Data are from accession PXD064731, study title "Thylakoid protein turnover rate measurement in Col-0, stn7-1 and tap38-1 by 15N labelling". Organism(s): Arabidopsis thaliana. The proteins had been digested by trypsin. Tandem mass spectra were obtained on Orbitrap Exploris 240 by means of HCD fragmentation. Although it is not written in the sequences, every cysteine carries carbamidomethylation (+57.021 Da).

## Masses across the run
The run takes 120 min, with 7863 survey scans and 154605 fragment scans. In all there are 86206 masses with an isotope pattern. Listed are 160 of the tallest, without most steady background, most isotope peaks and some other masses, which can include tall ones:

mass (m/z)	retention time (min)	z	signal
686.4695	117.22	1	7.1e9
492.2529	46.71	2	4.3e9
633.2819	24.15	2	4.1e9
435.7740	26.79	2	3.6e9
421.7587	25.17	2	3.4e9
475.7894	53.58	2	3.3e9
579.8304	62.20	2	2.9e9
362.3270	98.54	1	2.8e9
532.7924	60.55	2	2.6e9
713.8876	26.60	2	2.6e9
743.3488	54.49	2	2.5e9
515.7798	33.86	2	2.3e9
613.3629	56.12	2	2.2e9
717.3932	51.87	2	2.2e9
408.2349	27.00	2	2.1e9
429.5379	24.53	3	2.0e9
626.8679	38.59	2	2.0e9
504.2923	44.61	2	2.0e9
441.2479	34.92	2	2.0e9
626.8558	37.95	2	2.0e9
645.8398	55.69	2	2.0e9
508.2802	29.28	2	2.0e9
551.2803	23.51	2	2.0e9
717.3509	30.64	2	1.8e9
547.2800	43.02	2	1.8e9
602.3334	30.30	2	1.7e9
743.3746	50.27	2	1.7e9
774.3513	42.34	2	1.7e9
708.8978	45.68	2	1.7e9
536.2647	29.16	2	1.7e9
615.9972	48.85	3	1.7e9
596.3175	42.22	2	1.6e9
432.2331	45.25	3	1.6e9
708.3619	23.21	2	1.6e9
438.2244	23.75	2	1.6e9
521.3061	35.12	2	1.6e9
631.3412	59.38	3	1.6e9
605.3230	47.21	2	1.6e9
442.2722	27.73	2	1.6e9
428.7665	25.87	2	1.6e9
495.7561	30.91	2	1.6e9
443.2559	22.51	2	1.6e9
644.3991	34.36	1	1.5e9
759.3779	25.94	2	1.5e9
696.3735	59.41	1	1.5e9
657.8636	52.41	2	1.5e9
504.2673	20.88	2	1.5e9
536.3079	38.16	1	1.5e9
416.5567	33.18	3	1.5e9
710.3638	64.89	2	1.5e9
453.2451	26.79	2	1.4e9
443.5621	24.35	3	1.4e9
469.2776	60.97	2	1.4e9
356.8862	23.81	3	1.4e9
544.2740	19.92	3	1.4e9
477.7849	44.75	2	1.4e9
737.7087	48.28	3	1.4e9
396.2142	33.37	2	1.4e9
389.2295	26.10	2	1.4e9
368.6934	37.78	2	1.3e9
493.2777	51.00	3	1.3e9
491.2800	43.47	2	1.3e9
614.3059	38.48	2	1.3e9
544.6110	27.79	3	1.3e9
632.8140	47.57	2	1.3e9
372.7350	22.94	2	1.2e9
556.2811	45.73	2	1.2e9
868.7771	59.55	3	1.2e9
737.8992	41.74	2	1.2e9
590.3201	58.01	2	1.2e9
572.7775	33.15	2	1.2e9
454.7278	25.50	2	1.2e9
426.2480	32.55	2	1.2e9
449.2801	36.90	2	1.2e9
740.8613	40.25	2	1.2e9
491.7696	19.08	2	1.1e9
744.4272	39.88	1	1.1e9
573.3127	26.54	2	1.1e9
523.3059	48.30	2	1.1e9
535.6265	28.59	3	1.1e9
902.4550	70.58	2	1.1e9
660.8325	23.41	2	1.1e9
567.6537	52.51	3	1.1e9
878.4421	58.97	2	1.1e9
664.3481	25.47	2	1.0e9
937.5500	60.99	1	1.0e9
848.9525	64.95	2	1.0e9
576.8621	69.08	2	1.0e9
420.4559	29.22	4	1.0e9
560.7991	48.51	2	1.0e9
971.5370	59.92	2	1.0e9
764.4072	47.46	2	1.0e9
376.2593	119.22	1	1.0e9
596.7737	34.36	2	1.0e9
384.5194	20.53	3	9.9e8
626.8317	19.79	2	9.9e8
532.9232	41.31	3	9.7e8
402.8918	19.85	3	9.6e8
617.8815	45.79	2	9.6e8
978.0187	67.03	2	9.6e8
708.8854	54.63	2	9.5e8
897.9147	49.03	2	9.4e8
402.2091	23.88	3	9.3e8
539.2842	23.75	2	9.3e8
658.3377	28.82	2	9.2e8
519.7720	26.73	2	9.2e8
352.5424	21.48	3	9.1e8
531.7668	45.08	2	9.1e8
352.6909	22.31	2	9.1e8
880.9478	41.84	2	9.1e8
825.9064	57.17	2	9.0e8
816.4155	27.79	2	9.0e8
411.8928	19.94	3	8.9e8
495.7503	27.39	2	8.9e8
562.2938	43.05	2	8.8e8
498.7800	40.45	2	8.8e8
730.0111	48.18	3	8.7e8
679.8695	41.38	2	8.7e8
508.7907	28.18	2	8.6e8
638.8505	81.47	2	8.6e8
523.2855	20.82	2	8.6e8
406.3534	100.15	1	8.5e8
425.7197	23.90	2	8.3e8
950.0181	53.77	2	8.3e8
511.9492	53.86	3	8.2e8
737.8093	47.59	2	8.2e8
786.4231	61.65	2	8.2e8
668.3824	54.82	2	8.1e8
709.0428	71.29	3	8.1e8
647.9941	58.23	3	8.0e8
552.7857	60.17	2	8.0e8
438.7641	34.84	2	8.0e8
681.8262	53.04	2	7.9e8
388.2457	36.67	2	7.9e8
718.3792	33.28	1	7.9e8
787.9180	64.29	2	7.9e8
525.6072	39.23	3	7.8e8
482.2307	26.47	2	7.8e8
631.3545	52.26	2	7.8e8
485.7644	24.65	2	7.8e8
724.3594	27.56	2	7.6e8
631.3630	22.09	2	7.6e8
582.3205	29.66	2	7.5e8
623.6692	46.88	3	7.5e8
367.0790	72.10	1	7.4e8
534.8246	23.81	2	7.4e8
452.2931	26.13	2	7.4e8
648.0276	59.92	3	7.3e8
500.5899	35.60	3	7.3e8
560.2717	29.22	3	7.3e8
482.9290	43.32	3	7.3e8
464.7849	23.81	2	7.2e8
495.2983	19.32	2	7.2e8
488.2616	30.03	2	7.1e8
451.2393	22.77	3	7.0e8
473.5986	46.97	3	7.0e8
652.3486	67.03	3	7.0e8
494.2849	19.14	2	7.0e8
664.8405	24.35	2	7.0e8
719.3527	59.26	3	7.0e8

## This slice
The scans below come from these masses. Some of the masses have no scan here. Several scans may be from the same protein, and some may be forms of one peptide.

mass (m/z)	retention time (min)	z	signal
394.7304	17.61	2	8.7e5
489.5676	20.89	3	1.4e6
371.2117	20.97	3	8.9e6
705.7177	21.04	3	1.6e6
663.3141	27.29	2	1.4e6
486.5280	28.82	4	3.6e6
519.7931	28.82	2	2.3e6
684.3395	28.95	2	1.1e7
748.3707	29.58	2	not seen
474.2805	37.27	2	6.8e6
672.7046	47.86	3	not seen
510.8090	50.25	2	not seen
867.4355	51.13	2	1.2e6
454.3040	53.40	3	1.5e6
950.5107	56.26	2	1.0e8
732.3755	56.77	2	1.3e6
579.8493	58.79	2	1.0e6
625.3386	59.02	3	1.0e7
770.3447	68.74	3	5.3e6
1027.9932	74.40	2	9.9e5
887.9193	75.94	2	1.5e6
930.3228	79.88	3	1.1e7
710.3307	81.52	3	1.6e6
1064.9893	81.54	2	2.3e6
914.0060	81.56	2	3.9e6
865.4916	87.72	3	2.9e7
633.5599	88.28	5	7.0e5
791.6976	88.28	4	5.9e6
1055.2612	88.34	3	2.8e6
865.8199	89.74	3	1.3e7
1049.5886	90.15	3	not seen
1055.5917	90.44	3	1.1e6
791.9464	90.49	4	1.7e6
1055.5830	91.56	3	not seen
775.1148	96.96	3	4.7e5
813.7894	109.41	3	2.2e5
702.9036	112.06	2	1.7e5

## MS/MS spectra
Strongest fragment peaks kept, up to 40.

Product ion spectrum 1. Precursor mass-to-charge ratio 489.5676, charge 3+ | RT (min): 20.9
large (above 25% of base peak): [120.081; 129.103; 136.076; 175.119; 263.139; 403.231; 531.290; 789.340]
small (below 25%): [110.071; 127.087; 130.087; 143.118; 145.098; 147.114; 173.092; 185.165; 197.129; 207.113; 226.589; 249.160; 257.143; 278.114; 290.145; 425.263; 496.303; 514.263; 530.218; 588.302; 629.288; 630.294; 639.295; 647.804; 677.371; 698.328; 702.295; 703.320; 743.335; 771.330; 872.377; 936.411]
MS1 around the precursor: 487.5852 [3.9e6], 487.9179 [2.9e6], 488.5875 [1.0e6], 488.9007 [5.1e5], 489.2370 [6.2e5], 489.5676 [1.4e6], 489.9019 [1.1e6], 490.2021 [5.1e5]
Ion assignments:
* 175.12 = y1
* 290.15 = y2
* 403.23 = y3
* 531.29 = y4
* 647.80 = y10++
* 698.33 = y11++
* 173.09 = b2
* 702.30 = b6
* 789.34 = b7
* 936.41 = b8
* 514.26 = y4-NH3
* 257.14 = y4-H2O++
* 639.30 = y10-NH3++
* 771.33 = b7-H2O
* 145.10 = a2
* 530.22 = ERED internal
* 120.08 = Imm-F
First choice: ATEREDSFQIDR
Confidence: firm, 99%
Close rivals: none in contention
Source protein: acid phosphatase (AT9943_LOCUS6141, A0A7G2E7W2)

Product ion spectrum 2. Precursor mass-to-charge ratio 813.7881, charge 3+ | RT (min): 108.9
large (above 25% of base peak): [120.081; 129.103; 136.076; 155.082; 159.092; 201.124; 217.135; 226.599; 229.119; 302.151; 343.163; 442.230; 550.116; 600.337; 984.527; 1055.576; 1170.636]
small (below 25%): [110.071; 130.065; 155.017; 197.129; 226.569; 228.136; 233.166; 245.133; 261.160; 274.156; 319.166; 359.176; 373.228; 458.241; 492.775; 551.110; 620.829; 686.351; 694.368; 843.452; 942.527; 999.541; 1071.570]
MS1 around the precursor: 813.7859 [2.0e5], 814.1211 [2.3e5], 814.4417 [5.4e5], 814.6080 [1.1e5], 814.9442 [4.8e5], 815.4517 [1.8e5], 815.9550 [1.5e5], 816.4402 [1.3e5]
Ion assignments:
* 319.17 = y3
* 600.34 = y6
* 984.53 = y10
* 492.78 = y10++
* 1055.58 = y11
* 999.54 = y20++
* 229.12 = b2
* 343.16 = b3
* 442.23 = b4
* 129.10 = y1-H2O
* 201.12 = a2
* 228.14 = LN internal
* 120.08 = Imm-F
* 159.09 = Imm-W
First choice: DLNVVGFGLIGWLAPSSIPAIN[Deamidated]GK
Confidence: good, 85%
Close rivals: none in contention
Source protein: Photosystem I subunit O (PSAO, Q949Q5)

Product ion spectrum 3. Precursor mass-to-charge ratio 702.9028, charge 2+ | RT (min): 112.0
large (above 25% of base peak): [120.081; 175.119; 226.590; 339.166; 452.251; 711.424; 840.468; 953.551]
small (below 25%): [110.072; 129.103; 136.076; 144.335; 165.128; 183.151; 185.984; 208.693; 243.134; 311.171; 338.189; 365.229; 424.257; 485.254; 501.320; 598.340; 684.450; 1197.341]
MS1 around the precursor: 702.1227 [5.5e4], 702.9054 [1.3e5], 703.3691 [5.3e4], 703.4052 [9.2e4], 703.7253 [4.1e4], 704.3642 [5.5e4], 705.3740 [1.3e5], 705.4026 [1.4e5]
Ion assignments:
* 175.12 = y1
* 338.19 = y2
* 485.25 = y3
* 598.34 = y4
* 711.42 = y5
* 840.47 = y6
* 953.55 = y7
* 339.17 = b4
* 452.25 = b5
* 311.17 = a4
* 424.26 = a5
* 243.13 = LE internal
* 120.08 = Imm-F
* 136.08 = Imm-Y
First choice: [Gln->pyro-Glu]-QGLGLLELLFYR
Confidence: firm, 99%
Close rivals: none in contention
Source protein: Nuclear pore complex protein NUP85 (NUP85, Q8RXH2)

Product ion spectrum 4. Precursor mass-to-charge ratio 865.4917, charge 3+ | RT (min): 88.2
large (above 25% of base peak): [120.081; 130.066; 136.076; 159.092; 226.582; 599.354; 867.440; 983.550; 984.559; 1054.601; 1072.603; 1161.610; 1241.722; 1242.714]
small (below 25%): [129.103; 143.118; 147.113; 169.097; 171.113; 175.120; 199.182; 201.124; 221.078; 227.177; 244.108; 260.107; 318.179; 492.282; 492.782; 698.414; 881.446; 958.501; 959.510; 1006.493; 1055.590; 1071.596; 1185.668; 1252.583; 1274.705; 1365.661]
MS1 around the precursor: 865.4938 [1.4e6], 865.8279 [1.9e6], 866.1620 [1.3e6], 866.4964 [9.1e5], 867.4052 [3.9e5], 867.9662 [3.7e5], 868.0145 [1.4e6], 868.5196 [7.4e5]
Ion assignments:
* 147.11 = y1
* 318.18 = y3
* 599.35 = y6
* 983.55 = y10
* 492.28 = y10++
* 1054.60 = y11
* 958.50 = b9
* 1071.60 = b10
* 1241.72 = b12
* 129.10 = y1-H2O
* 120.08 = Imm-F
* 159.09 = Imm-W
* 492.78 = y10++ M+1
* 1072.60 = b10 M+1
First choice: RDLNVVGFGLIGWLAPSSIPAINGK
Confidence: good, 90%
Close rivals: none in contention
Source protein: Photosystem I subunit O (PSAO, Q949Q5)

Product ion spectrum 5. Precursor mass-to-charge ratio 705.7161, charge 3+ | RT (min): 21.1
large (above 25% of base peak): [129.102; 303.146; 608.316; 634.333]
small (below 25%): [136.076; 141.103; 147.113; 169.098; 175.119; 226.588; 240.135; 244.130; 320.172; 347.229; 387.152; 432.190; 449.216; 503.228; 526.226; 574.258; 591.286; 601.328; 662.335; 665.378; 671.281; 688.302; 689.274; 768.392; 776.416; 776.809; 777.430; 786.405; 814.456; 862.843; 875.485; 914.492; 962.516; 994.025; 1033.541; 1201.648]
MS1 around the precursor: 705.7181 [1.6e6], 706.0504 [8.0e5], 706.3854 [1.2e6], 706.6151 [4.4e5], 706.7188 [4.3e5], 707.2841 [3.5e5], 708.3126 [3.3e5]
Ion assignments:
* 147.11 = y1
* 347.23 = y3
* 776.42 = y8
* 875.49 = y9
* 962.52 = y10
* 1201.65 = y13
* 601.33 = y13++
* 665.38 = y14++
* 994.03 = y21++
* 244.13 = b2
* 786.41 = b8
* 914.49 = b9
* 129.10 = y1-H2O
* 768.39 = b8-H2O
* 240.14 = PAA internal
First choice: KDGTSPTVKPAASVSGGVETVK
Confidence: good, 90%
Close rivals: none in contention
Source protein: T1N15.25 (Q9LP61)

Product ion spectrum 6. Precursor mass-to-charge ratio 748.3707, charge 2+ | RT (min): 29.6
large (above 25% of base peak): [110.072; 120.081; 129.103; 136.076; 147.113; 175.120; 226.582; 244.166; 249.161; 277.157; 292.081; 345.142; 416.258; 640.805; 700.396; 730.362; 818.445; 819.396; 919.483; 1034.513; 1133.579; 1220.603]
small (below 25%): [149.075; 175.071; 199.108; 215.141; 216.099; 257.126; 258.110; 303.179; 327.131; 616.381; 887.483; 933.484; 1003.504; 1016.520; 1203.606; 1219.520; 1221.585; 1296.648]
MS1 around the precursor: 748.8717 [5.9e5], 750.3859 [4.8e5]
Ion assignments:
* 303.18 = y2
* 416.26 = y3
* 616.38 = y5
* 818.45 = y7
* 919.48 = y8
* 1034.51 = y9
* 1133.58 = y10
* 1220.60 = y11
* 175.07 = b2
* 1016.52 = y9-H2O
* 1203.61 = y11-NH3
* 258.11 = b3-H2O
* 345.14 = b4-H2O
First choice: SSTSVDTSDSLLRQ
Confidence: firm, 99%
Close rivals: none in contention
Source protein: hypothetical protein (AT9943_LOCUS21057, A0A7G2FHN1)

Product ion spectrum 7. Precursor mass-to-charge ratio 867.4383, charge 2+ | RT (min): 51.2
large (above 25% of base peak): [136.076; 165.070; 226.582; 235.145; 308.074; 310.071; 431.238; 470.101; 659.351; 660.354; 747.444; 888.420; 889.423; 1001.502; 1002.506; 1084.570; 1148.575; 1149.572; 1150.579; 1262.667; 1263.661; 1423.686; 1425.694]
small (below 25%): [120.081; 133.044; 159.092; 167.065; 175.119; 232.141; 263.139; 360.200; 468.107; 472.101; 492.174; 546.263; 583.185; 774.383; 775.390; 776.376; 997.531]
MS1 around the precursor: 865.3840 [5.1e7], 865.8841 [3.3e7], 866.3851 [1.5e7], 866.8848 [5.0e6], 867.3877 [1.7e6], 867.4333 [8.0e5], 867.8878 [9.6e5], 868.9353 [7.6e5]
Ion assignments:
* 747.44 = y6
* 997.53 = y8
* 1084.57 = y9
* 263.14 = b2
* 235.15 = a2
* 136.08 = Imm-Y
* 159.09 = Imm-W
First choice: VYSNWSSYPQLYVK
Confidence: good, 90%
Close rivals: none in contention
Source protein: Monothiol glutaredoxin-S17 (GRXS17, Q9ZPH2)

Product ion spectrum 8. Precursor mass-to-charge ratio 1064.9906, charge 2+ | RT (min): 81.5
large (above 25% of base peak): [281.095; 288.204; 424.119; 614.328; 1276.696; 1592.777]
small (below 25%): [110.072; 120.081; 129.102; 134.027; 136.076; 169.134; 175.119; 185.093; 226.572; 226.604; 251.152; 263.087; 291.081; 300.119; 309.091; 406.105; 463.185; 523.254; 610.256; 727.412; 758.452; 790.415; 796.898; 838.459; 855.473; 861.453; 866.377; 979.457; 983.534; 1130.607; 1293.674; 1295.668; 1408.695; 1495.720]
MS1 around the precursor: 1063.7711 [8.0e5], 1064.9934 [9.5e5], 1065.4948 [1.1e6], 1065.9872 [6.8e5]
Ion assignments:
* 175.12 = y1
* 288.20 = y2
* 614.33 = y5
* 727.41 = y6
* 855.47 = y7
* 983.53 = y8
* 1130.61 = y9
* 1293.67 = y10
* 1408.70 = y11
* 1495.72 = y12
* 1592.78 = y13
* 796.90 = y13++
* 185.09 = PS internal
* 300.12 = PSD internal
* 463.19 = PSDY internal
* 610.26 = PSDYF internal
* 120.08 = Imm-F
* 136.08 = Imm-Y
First choice: CFDLPSDYFQQLPNDLR selected as M+1
Confidence: good, 90%
Close rivals: none in contention
Source protein: AT5g37360/MNJ8_150 (MNJ8.18, Q93Z11)

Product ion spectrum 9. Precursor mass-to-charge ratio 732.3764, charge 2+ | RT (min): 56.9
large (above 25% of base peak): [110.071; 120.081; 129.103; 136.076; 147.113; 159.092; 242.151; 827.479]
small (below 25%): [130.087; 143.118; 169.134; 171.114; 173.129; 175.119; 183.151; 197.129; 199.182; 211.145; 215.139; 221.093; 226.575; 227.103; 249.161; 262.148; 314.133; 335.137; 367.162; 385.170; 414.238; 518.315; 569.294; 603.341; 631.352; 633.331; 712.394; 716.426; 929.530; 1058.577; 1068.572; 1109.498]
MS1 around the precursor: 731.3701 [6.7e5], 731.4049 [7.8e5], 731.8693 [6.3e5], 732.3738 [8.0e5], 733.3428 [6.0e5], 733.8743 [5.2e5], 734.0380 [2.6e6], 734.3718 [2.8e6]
Ion assignments:
* 147.11 = y1
* 603.34 = y5
* 716.43 = y6
* 929.53 = y8
* 1058.58 = y9
* 221.09 = b2
* 335.14 = b3
* 129.10 = y1-H2O
* 130.09 = y1-NH3
* 136.08 = Imm-Y
First choice: YGNAENVIEDLVK
Confidence: firm, 99%
Close rivals: none in contention
Source protein: DNA photolyase (At4g25290, F4JSJ6)

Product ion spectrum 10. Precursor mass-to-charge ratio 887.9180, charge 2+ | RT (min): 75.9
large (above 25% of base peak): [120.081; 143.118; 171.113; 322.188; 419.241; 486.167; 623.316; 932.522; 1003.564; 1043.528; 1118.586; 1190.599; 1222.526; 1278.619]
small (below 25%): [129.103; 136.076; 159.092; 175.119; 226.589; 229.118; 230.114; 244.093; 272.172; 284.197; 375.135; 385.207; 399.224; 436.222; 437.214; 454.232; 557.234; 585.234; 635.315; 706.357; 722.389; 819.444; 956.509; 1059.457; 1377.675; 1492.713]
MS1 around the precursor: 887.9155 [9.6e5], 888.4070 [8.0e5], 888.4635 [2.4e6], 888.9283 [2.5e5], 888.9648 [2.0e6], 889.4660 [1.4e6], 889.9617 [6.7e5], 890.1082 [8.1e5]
Ion assignments:
* 175.12 = y1
* 272.17 = y2
* 419.24 = y3
* 635.32 = y5
* 706.36 = y6
* 819.44 = y7
* 1043.53 = y9
* 1190.60 = y10
* 486.17 = b4
* 585.23 = b5
* 375.14 = MDQ internal
* 120.08 = Imm-F
First choice: [Gln->pyro-Glu]-QMDQVFSHLATDFPR
Confidence: firm, 99%
Close rivals: none in contention
Source protein: Monothiol glutaredoxin-S17 (GRXS17, Q9ZPH2)
Probably mixed in: GILDVCDAPLVSVDFR [z=2] - b2 171.11, b3 284.20, y2 322.19, b4 399.22, y3 437.21, y5 623.32, y6 722.39, y8 932.52, y9 1003.56, y10 1118.59, y11 1278.62, y13 1492.71

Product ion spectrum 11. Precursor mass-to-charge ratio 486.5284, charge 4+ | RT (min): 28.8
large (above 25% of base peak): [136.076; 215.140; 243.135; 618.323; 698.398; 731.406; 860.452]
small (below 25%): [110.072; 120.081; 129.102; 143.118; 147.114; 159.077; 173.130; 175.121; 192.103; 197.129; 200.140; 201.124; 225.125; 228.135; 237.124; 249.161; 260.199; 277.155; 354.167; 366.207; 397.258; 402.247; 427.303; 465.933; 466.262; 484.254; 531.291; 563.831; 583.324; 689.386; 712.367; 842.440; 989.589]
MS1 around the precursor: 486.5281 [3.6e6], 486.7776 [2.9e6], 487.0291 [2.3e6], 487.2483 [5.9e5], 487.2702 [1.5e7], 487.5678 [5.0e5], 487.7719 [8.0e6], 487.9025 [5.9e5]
Ion assignments:
* 147.11 = y1
* 260.20 = y2
* 397.26 = y3
* 989.59 = y9
* 563.83 = y10++
* 698.40 = y13++
* 465.93 = y13+++
* 277.16 = b2
* 842.44 = b16++
* 129.10 = y1-H2O
* 366.21 = y6-NH3++
* 689.39 = y13-H2O++
* 249.16 = a2
* 159.08 = TG internal
* 197.13 = LT-H2O internal
* 215.14 = LT internal
* 110.07 = Imm-H
* 136.08 = Imm-Y
First choice: IYTGIPTAHGALLTHHLK
Confidence: good, 90%
Close rivals: none in contention
Source protein: T1N15.25 (Q9LP61)

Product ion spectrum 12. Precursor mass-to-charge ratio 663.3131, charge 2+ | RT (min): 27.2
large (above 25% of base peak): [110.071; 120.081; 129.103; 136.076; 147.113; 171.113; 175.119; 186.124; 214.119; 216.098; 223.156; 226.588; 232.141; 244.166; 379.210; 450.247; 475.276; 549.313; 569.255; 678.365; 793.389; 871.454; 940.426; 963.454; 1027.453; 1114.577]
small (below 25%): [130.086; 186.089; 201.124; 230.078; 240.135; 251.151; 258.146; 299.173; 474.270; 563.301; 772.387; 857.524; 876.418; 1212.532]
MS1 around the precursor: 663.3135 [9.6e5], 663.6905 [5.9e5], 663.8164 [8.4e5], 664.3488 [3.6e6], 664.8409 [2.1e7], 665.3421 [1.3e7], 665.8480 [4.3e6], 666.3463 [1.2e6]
Ion assignments:
* 175.12 = y1
* 232.14 = y2
* 379.21 = y3
* 450.25 = y4
* 549.31 = y5
* 678.37 = y6
* 793.39 = y7
* 940.43 = y8
* 1027.45 = y9
* 1212.53 = y11
* 171.11 = b2
* 299.17 = b3
* 876.42 = y8-CH4SO
* 963.45 = y9-CH4SO
* 569.26 = y10-H2O++
* 186.09 = GQ internal
* 216.10 = QS internal
* 120.08 = Imm-F
First choice: IGQSM[Oxidation]DEVAFGR
Confidence: firm, 99%
Close rivals: none in contention
Source protein: hypothetical protein (AT9943_LOCUS21057, A0A7G2FHN1)

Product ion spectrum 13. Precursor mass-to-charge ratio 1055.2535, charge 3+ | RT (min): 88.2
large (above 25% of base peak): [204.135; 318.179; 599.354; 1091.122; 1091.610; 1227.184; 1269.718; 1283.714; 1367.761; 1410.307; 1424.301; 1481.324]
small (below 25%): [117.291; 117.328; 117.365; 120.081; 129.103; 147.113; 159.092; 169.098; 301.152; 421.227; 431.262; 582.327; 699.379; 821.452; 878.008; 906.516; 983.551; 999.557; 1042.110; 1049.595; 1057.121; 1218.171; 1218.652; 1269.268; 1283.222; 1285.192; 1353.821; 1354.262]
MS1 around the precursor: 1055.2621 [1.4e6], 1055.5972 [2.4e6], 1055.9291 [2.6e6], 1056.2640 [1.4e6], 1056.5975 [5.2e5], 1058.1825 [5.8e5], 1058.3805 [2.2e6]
Compared with scan 4, the neutral mass is about 569.29 Da heavier. The peaks in common include that scan's y1, y3, y6 and y10.
Ion assignments:
* 147.11 = y1
* 204.14 = y2
* 318.18 = y3
* 431.26 = y4
* 599.35 = y6
* 983.55 = y10
* 421.23 = b6++
* 1091.12 = b19++
* 1283.22 = b23++
* 129.10 = y1-H2O
* 301.15 = y3-NH3
* 582.33 = y6-NH3
* 120.08 = Imm-F
* 159.09 = Imm-W
First choice: NWLRRDLNVVGFGLIGWLAPSSIPAINGK
Confidence: good, 90%
Close rivals: none in contention
Source protein: Photosystem I subunit O (PSAO, Q949Q5)

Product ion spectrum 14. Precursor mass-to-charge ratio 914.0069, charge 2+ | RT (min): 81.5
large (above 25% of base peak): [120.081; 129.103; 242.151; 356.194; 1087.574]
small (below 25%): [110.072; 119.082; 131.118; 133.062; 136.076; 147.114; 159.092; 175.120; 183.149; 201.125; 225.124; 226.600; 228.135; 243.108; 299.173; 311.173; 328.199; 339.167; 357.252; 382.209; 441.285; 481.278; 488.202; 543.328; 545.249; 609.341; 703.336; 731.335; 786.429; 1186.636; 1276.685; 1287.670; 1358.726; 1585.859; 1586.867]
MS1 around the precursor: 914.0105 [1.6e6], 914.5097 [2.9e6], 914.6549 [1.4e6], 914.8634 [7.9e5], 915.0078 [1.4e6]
Ion assignments:
* 147.11 = y1
* 357.25 = y3
* 543.33 = y4
* 786.43 = y6
* 1087.57 = y9
* 1186.64 = y10
* 1287.67 = y11
* 1358.73 = y12
* 1585.86 = y15
* 242.15 = b2
* 299.17 = b3
* 356.19 = b4
* 129.10 = y1-H2O
* 225.12 = b2-NH3
* 339.17 = b4-NH3
* 328.20 = a4
* 201.13 = TV internal
* 228.14 = GGI internal
* 243.11 = QGG internal
* 545.25 = PGFGW internal
* 731.34 = PGFGWW internal
* 120.08 = Imm-F
* 159.09 = Imm-W
* 1586.87 = y15 M+1
First choice: IQGGIATVPGFGWWPIK
Confidence: firm, 99%
Close rivals: none in contention
Source protein: hypothetical protein (AT9943_LOCUS21057, A0A7G2FHN1)

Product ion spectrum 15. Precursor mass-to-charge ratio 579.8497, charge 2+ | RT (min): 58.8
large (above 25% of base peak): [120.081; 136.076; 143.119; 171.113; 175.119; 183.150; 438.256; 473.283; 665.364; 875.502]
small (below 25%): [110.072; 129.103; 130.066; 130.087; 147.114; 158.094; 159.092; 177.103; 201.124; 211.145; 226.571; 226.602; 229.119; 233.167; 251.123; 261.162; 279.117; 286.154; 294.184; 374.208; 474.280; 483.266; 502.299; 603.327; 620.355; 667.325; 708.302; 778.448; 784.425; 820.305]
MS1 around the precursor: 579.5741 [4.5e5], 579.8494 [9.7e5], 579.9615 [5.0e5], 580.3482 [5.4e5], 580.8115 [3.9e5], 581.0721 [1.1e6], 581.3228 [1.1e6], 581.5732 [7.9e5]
Ion assignments:
* 175.12 = y1
* 502.30 = y4
* 665.36 = y5
* 778.45 = y6
* 875.50 = y7
* 438.26 = y7++
* 171.11 = b2
* 158.09 = y1-NH3
* 143.12 = a2
* 183.15 = IP-CO internal
* 201.12 = LD-CO internal
* 211.15 = IP internal
* 229.12 = LD internal
* 374.21 = PLY internal
* 136.08 = Imm-Y
First choice: AVIPLYVLDR
Confidence: firm, 99%
Close rivals: none in contention
Source protein: DNA photolyase (At4g25290, F4JSJ6)

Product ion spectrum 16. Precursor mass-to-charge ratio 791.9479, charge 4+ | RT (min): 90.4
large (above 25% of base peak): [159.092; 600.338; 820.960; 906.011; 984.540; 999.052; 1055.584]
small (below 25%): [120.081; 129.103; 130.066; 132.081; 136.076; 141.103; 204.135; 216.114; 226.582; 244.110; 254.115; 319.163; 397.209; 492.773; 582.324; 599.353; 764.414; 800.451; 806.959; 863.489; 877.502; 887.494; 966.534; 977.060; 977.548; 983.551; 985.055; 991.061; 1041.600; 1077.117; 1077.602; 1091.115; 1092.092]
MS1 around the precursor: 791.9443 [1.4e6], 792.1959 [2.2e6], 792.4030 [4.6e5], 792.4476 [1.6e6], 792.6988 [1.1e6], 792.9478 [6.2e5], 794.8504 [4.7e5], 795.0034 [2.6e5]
Compared with scan 2, this peptide measures about 725.42 Da heavier. Recurring here: that scan's y3, y6, y10, y10++ and y11.
Ion assignments:
* 204.14 = y2
* 319.16 = y3
* 600.34 = y6
* 800.45 = y8
* 887.49 = y9
* 984.54 = y10
* 492.77 = y10++
* 1055.58 = y11
* 764.41 = b13++
* 820.96 = b14++
* 877.50 = b15++
* 906.01 = b16++
* 999.05 = b17++
* 1091.12 = b19++
* 129.10 = y1-H2O
* 966.53 = y10-H2O
* 216.11 = GW-CO internal
* 244.11 = GW internal
* 397.21 = PAIN[Deamidated] internal
* 120.08 = Imm-F
* 159.09 = Imm-W
First choice: NWLRRDLNVVGFGLIGWLAPSSIPAIN[Deamidated]GK
Confidence: good, 90%
Close rivals: none in contention
Source protein: Photosystem I subunit O (PSAO, Q949Q5)

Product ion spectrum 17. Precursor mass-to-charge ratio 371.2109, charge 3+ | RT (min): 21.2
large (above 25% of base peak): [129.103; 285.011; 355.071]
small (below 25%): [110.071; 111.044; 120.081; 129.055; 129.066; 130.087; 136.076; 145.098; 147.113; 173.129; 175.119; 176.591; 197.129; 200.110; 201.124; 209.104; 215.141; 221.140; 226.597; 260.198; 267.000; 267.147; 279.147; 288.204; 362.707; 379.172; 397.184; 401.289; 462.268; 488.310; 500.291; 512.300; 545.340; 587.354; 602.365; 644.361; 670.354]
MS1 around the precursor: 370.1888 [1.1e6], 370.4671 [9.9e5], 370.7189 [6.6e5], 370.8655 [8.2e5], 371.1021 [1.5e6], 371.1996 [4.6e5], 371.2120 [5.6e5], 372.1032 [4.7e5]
Ion assignments:
* 175.12 = y1
* 288.20 = y2
* 401.29 = y3
* 545.34 = y5
* 602.37 = y6
* 209.10 = b2
* 397.18 = b4
* 379.17 = b4-H2O
* 110.07 = Imm-H
First choice: HATSLGGSIIR
Confidence: firm, 99%
Close rivals: none in contention
Source protein: Polypyrimidine tract-binding protein homolog 3 (At1g43190, Q6ICX4)

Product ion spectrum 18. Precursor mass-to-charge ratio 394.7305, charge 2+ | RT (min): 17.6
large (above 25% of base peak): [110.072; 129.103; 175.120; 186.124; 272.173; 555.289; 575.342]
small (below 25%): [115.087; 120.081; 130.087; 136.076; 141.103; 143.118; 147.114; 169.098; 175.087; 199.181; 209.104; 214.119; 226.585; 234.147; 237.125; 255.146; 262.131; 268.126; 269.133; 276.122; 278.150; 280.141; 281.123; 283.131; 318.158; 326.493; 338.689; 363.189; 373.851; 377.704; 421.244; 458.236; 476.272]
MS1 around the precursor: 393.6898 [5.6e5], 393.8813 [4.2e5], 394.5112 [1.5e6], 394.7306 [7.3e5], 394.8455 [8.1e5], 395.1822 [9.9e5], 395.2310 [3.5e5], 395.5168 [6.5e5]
Ion assignments:
* 147.11 = y1
* 234.15 = y2
* 363.19 = y3
* 476.27 = y4
* 575.34 = y5
* 214.12 = b2
* 129.10 = y1-H2O
* 130.09 = y1-NH3
* 186.12 = a2
First choice: NVVLESK
Confidence: good, 85%
Close rivals: none in contention
Source protein: Chaperonin 60 subunit beta 1, chloroplastic (CPN60B1, P21240) (or a close relative)

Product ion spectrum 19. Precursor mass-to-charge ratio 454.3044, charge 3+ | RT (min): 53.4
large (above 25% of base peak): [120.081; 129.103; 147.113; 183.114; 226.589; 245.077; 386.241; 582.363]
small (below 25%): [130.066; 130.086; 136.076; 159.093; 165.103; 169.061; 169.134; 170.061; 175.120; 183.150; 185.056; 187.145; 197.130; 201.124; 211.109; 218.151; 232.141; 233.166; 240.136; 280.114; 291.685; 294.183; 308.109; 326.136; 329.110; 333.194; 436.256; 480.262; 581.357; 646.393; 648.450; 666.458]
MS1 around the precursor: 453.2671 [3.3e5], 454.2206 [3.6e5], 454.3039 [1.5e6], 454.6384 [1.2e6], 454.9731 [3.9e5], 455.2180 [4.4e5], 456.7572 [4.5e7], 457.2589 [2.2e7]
Ion assignments:
* 147.11 = y1
* 218.15 = y2
* 386.24 = y4
* 582.36 = y6
* 291.69 = y6++
* 666.46 = b6
* 129.10 = y1-H2O
* 130.09 = y1-NH3
* 201.12 = y2-NH3
* 169.13 = b3-H2O++
* 648.45 = b6-H2O
* 240.14 = PAA internal
* 294.18 = PVP internal
* 436.26 = PVPAA internal
First choice: LKLPLTLPVPAAK
Confidence: good, 90%
Close rivals: none in contention
Source protein: DNA photolyase (At4g25290, F4JSJ6)

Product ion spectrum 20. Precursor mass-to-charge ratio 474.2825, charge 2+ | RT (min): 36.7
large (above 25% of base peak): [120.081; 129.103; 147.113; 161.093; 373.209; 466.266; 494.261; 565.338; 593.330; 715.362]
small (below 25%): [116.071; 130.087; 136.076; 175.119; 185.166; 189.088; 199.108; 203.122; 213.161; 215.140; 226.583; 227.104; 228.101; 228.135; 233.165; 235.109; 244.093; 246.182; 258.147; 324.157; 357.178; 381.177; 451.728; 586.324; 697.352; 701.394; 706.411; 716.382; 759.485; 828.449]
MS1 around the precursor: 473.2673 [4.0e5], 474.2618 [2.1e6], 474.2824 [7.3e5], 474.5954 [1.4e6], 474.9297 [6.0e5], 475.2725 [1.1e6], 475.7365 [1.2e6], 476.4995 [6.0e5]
Ion assignments:
* 147.11 = y1
* 246.18 = y2
* 759.49 = y7
* 189.09 = b2
* 129.10 = y1-H2O
* 130.09 = y1-NH3
* 228.10 = b3-H2O
* 161.09 = a2
First choice: TSGILVMVK
Confidence: good, 90%
Close rivals: none in contention
Source protein: T1N15.25 (Q9LP61)

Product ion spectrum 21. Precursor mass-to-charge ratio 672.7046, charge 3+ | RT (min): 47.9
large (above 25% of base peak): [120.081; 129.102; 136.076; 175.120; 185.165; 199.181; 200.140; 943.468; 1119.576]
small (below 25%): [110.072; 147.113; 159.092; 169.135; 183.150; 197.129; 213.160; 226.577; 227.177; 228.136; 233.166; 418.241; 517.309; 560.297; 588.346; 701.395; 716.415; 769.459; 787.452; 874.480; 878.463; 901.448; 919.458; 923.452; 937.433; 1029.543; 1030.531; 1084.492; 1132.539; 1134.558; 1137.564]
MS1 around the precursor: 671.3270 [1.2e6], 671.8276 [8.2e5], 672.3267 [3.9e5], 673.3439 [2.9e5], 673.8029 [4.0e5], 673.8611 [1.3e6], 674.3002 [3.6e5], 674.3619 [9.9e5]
Ion assignments:
* 175.12 = y1
* 418.24 = y4
* 517.31 = y5
* 588.35 = y6
* 716.42 = y7
* 787.45 = y8
* 874.48 = y9
* 1029.54 = b9
* 228.14 = AVG internal
* 120.08 = Imm-F
First choice: LRPGFIESELSAQAVGSVR
Confidence: good, 90%
Close rivals: none in contention
Source protein: Nuclear pore complex protein NUP85 (NUP85, Q8RXH2)

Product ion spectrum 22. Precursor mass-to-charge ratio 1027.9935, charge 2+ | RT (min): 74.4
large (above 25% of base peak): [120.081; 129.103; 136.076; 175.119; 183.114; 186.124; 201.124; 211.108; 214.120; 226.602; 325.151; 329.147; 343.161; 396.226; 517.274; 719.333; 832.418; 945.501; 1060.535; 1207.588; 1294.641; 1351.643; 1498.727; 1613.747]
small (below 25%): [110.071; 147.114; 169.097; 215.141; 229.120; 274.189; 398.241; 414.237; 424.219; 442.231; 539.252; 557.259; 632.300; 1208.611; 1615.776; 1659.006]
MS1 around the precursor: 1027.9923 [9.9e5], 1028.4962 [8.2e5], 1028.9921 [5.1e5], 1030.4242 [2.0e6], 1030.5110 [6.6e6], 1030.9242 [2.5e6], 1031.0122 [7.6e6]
Ion assignments:
* 175.12 = y1
* 274.19 = y2
* 517.27 = y4
* 632.30 = y5
* 719.33 = y6
* 832.42 = y7
* 945.50 = y8
* 1060.54 = y9
* 1207.59 = y10
* 1294.64 = y11
* 1351.64 = y12
* 1498.73 = y13
* 1613.75 = y14
* 229.12 = b2
* 343.16 = b3
* 442.23 = b4
* 557.26 = b5
* 211.11 = b2-H2O
* 325.15 = b3-H2O
* 424.22 = b4-H2O
* 539.25 = b5-H2O
* 201.12 = a2
* 414.24 = a4
* 186.12 = VN-CO internal
* 214.12 = VN internal
* 329.15 = NVD internal
* 120.08 = Imm-F
First choice: EVNVDFGSFDILSDNEVR
Confidence: firm, 99%
Close rivals: none in contention
Source protein: Monothiol glutaredoxin-S17 (GRXS17, Q9ZPH2)

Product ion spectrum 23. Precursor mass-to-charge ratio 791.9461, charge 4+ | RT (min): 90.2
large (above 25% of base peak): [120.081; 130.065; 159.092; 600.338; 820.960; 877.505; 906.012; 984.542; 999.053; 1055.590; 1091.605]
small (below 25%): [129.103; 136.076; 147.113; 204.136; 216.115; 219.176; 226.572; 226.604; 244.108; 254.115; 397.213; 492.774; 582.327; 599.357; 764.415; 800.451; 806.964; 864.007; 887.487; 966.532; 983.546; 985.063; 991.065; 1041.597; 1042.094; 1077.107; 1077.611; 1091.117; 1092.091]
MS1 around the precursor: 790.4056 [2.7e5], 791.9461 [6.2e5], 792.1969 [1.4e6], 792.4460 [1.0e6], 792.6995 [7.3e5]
Same precursor as scan 16 and at about the same time. Shared peaks include scan 16's b19++, y2, y6, y8, y9, y10, y10++ and y11.
Ion assignments:
* 147.11 = y1
* 204.14 = y2
* 600.34 = y6
* 800.45 = y8
* 887.49 = y9
* 984.54 = y10
* 492.77 = y10++
* 1055.59 = y11
* 764.42 = b13++
* 820.96 = b14++
* 877.51 = b15++
* 906.01 = b16++
* 999.05 = b17++
* 1091.12 = b19++
* 129.10 = y1-H2O
* 966.53 = y10-H2O
* 216.12 = GW-CO internal
* 244.11 = GW internal
* 397.21 = PAIN[Deamidated] internal
* 120.08 = Imm-F
* 159.09 = Imm-W
First choice: NWLRRDLNVVGFGLIGWLAPSSIPAIN[Deamidated]GK
Confidence: good, 85%
Close rivals: none in contention
Source protein: Photosystem I subunit O (PSAO, Q949Q5)

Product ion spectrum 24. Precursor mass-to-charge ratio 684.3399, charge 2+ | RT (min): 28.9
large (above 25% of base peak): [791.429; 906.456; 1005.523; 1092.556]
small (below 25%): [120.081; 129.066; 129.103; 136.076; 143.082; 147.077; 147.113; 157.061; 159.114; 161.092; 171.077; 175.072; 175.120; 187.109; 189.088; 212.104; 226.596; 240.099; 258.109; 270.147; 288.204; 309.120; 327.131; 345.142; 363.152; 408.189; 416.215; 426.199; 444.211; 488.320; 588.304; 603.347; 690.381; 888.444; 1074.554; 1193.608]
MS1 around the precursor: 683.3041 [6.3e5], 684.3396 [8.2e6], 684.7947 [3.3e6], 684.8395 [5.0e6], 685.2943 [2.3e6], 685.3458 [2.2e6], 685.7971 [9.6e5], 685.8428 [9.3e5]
Against scan 6, the neutral mass is about 128.06 Da lighter. The peaks in common include scan 6's b2. Moved by the same mass: that scan's y2 to 175.12 (y1 here), y3 to 288.20 (y2 here), y5 to 488.32 (y4 here), y7 to 690.38 (y6 here), y8 to 791.43 (y7 here).
Ion assignments:
* 175.12 = y1
* 288.20 = y2
* 488.32 = y4
* 603.35 = y5
* 690.38 = y6
* 791.43 = y7
* 906.46 = y8
* 1005.52 = y9
* 1092.56 = y10
* 1193.61 = y11
* 175.07 = b2
* 363.15 = b4
* 888.44 = y8-H2O
* 1074.55 = y10-H2O
* 588.30 = y11-H2O++
* 157.06 = b2-H2O
* 258.11 = b3-H2O
* 345.14 = b4-H2O
* 444.21 = b5-H2O
* 147.08 = a2
* 159.11 = SV-CO internal
* 161.09 = ST-CO internal
* 171.08 = ST-H2O internal
* 187.11 = SV internal
* 189.09 = ST internal
First choice: SSTSVDTSDSLLR
Confidence: firm, 99%
Close rivals: none in contention
Source protein: hypothetical protein (AT9943_LOCUS21057, A0A7G2FHN1)

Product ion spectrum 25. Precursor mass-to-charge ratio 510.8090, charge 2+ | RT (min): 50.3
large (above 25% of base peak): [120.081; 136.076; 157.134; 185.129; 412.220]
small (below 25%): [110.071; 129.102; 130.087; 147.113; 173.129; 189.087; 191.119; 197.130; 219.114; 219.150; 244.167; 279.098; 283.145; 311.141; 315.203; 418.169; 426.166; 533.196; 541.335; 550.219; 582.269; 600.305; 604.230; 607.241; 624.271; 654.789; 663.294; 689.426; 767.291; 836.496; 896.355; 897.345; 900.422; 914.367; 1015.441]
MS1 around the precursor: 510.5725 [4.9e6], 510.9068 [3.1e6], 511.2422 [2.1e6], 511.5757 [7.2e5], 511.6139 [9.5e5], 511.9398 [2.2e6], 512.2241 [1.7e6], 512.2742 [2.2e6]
Ion assignments:
* 147.11 = y1
* 689.43 = y6
* 836.50 = y7
* 185.13 = b2
* 129.10 = y1-H2O
* 130.09 = y1-NH3
* 157.13 = a2
* 189.09 = TS internal
* 120.08 = Imm-F
First choice: ALFTSLLQK
Confidence: tentative, 55%
Close rivals: none in contention
Source protein: D-alanine-D-alanine ligase family (At3g08840, A0A1I9LPE3), if the peptide is right

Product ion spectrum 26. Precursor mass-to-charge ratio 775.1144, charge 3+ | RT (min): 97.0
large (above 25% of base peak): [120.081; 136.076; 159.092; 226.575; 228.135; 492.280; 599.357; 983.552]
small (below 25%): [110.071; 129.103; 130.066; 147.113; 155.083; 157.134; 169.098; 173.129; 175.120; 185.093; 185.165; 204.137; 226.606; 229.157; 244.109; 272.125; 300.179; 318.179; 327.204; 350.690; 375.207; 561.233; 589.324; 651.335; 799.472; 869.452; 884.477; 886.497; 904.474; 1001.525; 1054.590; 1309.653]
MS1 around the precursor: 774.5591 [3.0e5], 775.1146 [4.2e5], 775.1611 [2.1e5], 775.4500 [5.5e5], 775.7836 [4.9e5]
Against scan 4, the neutral mass is about 271.13 Da lighter. The peaks in common include scan 4's y1, y3, y6, y10, y10++ and y11.
Ion assignments:
* 147.11 = y1
* 204.14 = y2
* 318.18 = y3
* 599.36 = y6
* 300.18 = y6++
* 799.47 = y8
* 886.50 = y9
* 983.55 = y10
* 492.28 = y10++
* 1054.59 = y11
* 228.14 = b2
* 327.20 = b3
* 129.10 = y1-H2O
* 169.10 = AP internal
* 185.09 = PS internal
* 244.11 = GW internal
* 272.13 = PSS internal
* 120.08 = Imm-F
* 159.09 = Imm-W
First choice: LNVVGFGLIGWLAPSSIPAINGK
Confidence: good, 90%
Close rivals: none in contention
Source protein: Photosystem I subunit O (PSAO, Q949Q5)

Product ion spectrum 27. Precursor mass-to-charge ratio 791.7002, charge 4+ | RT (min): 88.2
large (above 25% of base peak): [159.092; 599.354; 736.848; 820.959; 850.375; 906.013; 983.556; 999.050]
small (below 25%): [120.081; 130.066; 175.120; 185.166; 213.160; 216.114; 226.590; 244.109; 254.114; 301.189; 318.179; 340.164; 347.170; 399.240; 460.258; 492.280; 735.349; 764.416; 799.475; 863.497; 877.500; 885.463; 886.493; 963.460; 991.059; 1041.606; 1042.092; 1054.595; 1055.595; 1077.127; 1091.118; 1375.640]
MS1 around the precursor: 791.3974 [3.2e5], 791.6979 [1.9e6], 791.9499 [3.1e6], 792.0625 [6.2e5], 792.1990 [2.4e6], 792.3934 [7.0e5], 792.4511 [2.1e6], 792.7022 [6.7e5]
The same neutral mass as scan 13, in a different charge state and at about the same time. The peaks in common include scan 13's b19++, y3, y6 and y10.
Ion assignments:
* 318.18 = y3
* 599.35 = y6
* 799.48 = y8
* 983.56 = y10
* 492.28 = y10++
* 1054.60 = y11
* 764.42 = b13++
* 820.96 = b14++
* 877.50 = b15++
* 906.01 = b16++
* 999.05 = b17++
* 1055.60 = b18++
* 1091.12 = b19++
* 216.11 = GW-CO internal
* 244.11 = GW internal
* 120.08 = Imm-F
* 159.09 = Imm-W
First choice: NWLRRDLNVVGFGLIGWLAPSSIPAINGK
Confidence: good, 90%
Close rivals: none in contention
Source protein: Photosystem I subunit O (PSAO, Q949Q5)

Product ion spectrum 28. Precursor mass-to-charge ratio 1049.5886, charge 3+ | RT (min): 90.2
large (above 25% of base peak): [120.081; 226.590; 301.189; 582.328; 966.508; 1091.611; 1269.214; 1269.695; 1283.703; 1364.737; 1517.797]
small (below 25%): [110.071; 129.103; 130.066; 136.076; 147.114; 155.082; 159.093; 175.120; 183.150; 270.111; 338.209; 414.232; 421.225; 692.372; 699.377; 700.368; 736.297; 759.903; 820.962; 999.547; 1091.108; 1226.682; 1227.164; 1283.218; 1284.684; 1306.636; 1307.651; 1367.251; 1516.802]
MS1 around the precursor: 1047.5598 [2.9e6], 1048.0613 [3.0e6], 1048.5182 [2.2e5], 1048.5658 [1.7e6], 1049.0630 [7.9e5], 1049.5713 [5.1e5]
Ion assignments:
* 147.11 = y1
* 414.23 = y4
* 582.33 = y6
* 966.51 = y10
* 421.23 = b6++
* 820.96 = b14++
* 1091.11 = b19++
* 1226.68 = b22++
* 1283.22 = b23++
* 1367.25 = b25++
* 129.10 = y1-H2O
* 120.08 = Imm-F
* 159.09 = Imm-W
* 1091.61 = b19++ M+1
First choice: NWLRRDLNVVGFGLIGWLAPSSIPAIN[Ammonia-loss]GK
Confidence: speculative, 30%
Close rivals: none in contention
Source protein: Photosystem I subunit O (PSAO, Q949Q5), if the peptide is right

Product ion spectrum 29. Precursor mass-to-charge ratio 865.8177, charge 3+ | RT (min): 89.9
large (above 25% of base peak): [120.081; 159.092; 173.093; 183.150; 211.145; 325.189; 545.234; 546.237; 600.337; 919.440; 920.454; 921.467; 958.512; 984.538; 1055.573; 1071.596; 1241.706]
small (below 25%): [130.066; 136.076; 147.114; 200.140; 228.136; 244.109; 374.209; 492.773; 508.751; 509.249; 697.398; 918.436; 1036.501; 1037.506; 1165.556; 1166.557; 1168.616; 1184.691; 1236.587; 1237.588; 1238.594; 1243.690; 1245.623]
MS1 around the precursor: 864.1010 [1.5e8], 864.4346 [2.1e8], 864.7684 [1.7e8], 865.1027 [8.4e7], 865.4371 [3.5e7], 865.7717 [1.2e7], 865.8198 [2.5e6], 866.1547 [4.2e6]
Ion assignments:
* 147.11 = y1
* 600.34 = y6
* 984.54 = y10
* 492.77 = y10++
* 1055.57 = y11
* 697.40 = b6
* 958.51 = b9
* 1071.60 = b10
* 1184.69 = b11
* 1241.71 = b12
* 183.15 = IP-CO internal
* 200.14 = LN-CO internal
* 211.15 = IP internal
* 228.14 = LN internal
* 244.11 = GW internal
* 120.08 = Imm-F
* 159.09 = Imm-W
First choice: RDLNVVGFGLIGWLAPSSIPAIN[Deamidated]GK
Confidence: tentative, 45%
Close rivals: none in contention
Source protein: Photosystem I subunit O (PSAO, Q949Q5), if the peptide is right

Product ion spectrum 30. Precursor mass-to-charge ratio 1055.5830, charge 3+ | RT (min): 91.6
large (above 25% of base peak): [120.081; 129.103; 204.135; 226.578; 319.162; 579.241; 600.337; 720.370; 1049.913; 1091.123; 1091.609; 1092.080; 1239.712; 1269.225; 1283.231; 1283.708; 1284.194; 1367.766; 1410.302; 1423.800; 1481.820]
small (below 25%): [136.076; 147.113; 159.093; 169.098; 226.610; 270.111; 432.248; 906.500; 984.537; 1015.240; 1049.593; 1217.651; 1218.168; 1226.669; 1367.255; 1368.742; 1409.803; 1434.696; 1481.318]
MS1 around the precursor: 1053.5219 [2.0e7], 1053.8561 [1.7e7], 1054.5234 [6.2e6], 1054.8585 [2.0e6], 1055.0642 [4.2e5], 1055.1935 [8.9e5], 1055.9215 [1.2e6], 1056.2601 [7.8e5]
Same neutral mass as scan 23, in a different charge state. Recurring here: that scan's b19++, y1, y2, y6 and y10.
Ion assignments:
* 147.11 = y1
* 204.14 = y2
* 319.16 = y3
* 432.25 = y4
* 600.34 = y6
* 984.54 = y10
* 1091.12 = b19++
* 1226.67 = b22++
* 1367.26 = b25++
* 1423.80 = b26++
* 1481.32 = b27++
* 129.10 = y1-H2O
* 1367.77 = y26-NH3++
* 1217.65 = b22-H2O++
* 1218.17 = b22-NH3++
* 1049.59 = precursor-H2O+++
* 1049.91 = precursor-NH3+++
* 169.10 = AP internal
* 120.08 = Imm-F
* 159.09 = Imm-W
* 1481.82 = b27++ M+1
First choice: NWLRRDLNVVGFGLIGWLAPSSIPAIN[Deamidated]GK
Confidence: good, 85%
Close rivals: none in contention
Source protein: Photosystem I subunit O (PSAO, Q949Q5)

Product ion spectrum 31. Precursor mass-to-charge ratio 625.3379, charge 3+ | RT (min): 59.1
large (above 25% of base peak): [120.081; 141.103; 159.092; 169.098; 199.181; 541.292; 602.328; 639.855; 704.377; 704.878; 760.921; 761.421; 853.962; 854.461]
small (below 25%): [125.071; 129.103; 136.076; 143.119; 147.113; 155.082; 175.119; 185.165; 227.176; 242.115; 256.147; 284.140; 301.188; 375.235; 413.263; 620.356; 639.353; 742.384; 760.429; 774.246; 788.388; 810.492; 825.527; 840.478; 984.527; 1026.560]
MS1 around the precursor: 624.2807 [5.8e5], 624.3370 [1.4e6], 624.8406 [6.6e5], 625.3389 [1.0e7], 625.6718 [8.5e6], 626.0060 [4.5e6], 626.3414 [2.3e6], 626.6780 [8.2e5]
Ion assignments:
* 147.11 = y1
* 602.33 = y11++
* 742.38 = b7
* 541.29 = b10++
* 129.10 = y1-H2O
* 120.08 = Imm-F
First choice: AIRTDNAPELAFTDIVK
Confidence: tentative, 40%
Close rivals: LACFLTDRHKVASDIK (speculative, 5%)
Source protein: Retroelement pol polyprotein (C24_LOCUS13849, A0A5S9XFM1), if the peptide is right

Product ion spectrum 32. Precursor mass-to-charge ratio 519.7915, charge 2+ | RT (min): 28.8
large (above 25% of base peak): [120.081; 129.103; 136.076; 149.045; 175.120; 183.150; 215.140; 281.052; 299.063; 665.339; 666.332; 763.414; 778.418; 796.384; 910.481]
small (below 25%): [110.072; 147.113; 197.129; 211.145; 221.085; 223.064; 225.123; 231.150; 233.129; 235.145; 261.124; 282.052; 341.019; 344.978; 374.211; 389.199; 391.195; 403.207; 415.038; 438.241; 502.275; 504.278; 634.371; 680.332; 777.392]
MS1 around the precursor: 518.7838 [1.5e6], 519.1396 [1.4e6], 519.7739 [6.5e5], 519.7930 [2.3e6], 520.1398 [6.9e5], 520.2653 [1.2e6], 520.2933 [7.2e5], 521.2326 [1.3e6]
Ion assignments:
* 175.12 = y1
* 374.21 = y3
* 634.37 = y5
* 763.41 = y6
* 910.48 = y7
* 120.08 = Imm-F
First choice: KFELFQAR
Confidence: firm, 99%
Close rivals: none in contention
Source protein: T1N15.25 (Q9LP61)

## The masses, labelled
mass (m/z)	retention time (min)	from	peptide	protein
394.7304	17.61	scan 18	NVVLESK	CPN60B1 (or a close relative)
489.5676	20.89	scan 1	ATEREDSFQIDR	acid phosphatase (A0A7G2E7W2)
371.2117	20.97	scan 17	HATSLGGSIIR	At1g43190
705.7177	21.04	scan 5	KDGTSPTVKPAASVSGGVETVK	T1N15.25 (Q9LP61)
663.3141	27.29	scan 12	IGQSM[Oxidation]DEVAFGR	hypothetical protein (A0A7G2FHN1)
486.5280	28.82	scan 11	IYTGIPTAHGALLTHHLK	T1N15.25 (Q9LP61)
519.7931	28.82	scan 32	KFELFQAR	T1N15.25 (Q9LP61)
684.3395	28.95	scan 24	SSTSVDTSDSLLR	hypothetical protein (A0A7G2FHN1)
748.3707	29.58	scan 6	SSTSVDTSDSLLRQ	hypothetical protein (A0A7G2FHN1)
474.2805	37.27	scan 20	TSGILVMVK	T1N15.25 (Q9LP61)
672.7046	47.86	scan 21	LRPGFIESELSAQAVGSVR	NUP85
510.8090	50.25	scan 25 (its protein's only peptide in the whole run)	ALFTSLLQK (uncertain)	D-alanine-D-alanine ligase family (A0A1I9LPE3), if the peptide is right (rests on one peptide)
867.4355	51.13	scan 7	VYSNWSSYPQLYVK	GRXS17
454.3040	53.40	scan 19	LKLPLTLPVPAAK	DNA photolyase (F4JSJ6)
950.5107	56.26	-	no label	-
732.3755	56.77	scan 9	YGNAENVIEDLVK	DNA photolyase (F4JSJ6)
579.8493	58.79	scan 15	AVIPLYVLDR	DNA photolyase (F4JSJ6)
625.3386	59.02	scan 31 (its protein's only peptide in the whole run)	AIRTDNAPELAFTDIVK (only a guess)	Retroelement pol polyprotein (A0A5S9XFM1), if the peptide is right (rests on one peptide)
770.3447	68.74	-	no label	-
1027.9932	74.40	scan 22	EVNVDFGSFDILSDNEVR	GRXS17
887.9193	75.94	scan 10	[Gln->pyro-Glu]-QMDQVFSHLATDFPR	GRXS17
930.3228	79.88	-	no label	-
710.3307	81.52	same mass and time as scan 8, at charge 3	CFDLPSDYFQQLPNDLR selected as M+1	MNJ8.18
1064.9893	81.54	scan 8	CFDLPSDYFQQLPNDLR selected as M+1	MNJ8.18
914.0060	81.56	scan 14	IQGGIATVPGFGWWPIK	hypothetical protein (A0A7G2FHN1)
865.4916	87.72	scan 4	RDLNVVGFGLIGWLAPSSIPAINGK	PSAO
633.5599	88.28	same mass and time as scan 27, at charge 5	NWLRRDLNVVGFGLIGWLAPSSIPAINGK	PSAO
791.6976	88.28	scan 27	NWLRRDLNVVGFGLIGWLAPSSIPAINGK	PSAO
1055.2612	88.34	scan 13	NWLRRDLNVVGFGLIGWLAPSSIPAINGK	PSAO
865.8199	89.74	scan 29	RDLNVVGFGLIGWLAPSSIPAIN[Deamidated]GK (only a guess)	PSAO, if the peptide is right
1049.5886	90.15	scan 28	NWLRRDLNVVGFGLIGWLAPSSIPAIN[Ammonia-loss]GK (only a guess)	PSAO, if the peptide is right
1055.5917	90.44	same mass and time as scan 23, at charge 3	NWLRRDLNVVGFGLIGWLAPSSIPAIN[Deamidated]GK	PSAO
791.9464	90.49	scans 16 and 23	NWLRRDLNVVGFGLIGWLAPSSIPAIN[Deamidated]GK	PSAO
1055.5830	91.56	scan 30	NWLRRDLNVVGFGLIGWLAPSSIPAIN[Deamidated]GK	PSAO
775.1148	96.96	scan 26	LNVVGFGLIGWLAPSSIPAINGK	PSAO
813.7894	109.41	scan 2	DLNVVGFGLIGWLAPSSIPAIN[Deamidated]GK	PSAO
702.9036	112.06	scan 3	[Gln->pyro-Glu]-QGLGLLELLFYR	NUP85

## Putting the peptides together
- Scans 2, 4, 13, 16, 23, 26, 27 and 30: 4 peptides of Photosystem I subunit O (PSAO, Q949Q5). These scans cover residues 55-83 of its 140 residues. Scans 28 and 29 may belong here too.
- Scans 3 and 21: 2 peptides of Nuclear pore complex protein NUP85 (NUP85, Q8RXH2). These scans cover residues 489-500 and 683-701 of its 716 residues.
- Scans 5, 11, 20 and 32: 4 peptides of T1N15.25 (Q9LP61). These scans cover residues 222-239, 243-251, 364-385 and 514-521 of its 594 residues.
- Scans 6, 12, 14 and 24: 4 peptides of hypothetical protein (AT9943_LOCUS21057, A0A7G2FHN1). These scans cover residues 89-105, 123-134 and 139-152 of its 273 residues.
- Scans 7, 10 and 22: 3 peptides of Monothiol glutaredoxin-S17 (GRXS17, Q9ZPH2). These scans cover residues 38-52, 191-208 and 343-356 of its 488 residues.
- Scans 9, 15 and 19: 3 peptides of DNA photolyase (At4g25290, F4JSJ6). These scans cover residues 61-70, 106-118 and 184-196 of its 692 residues.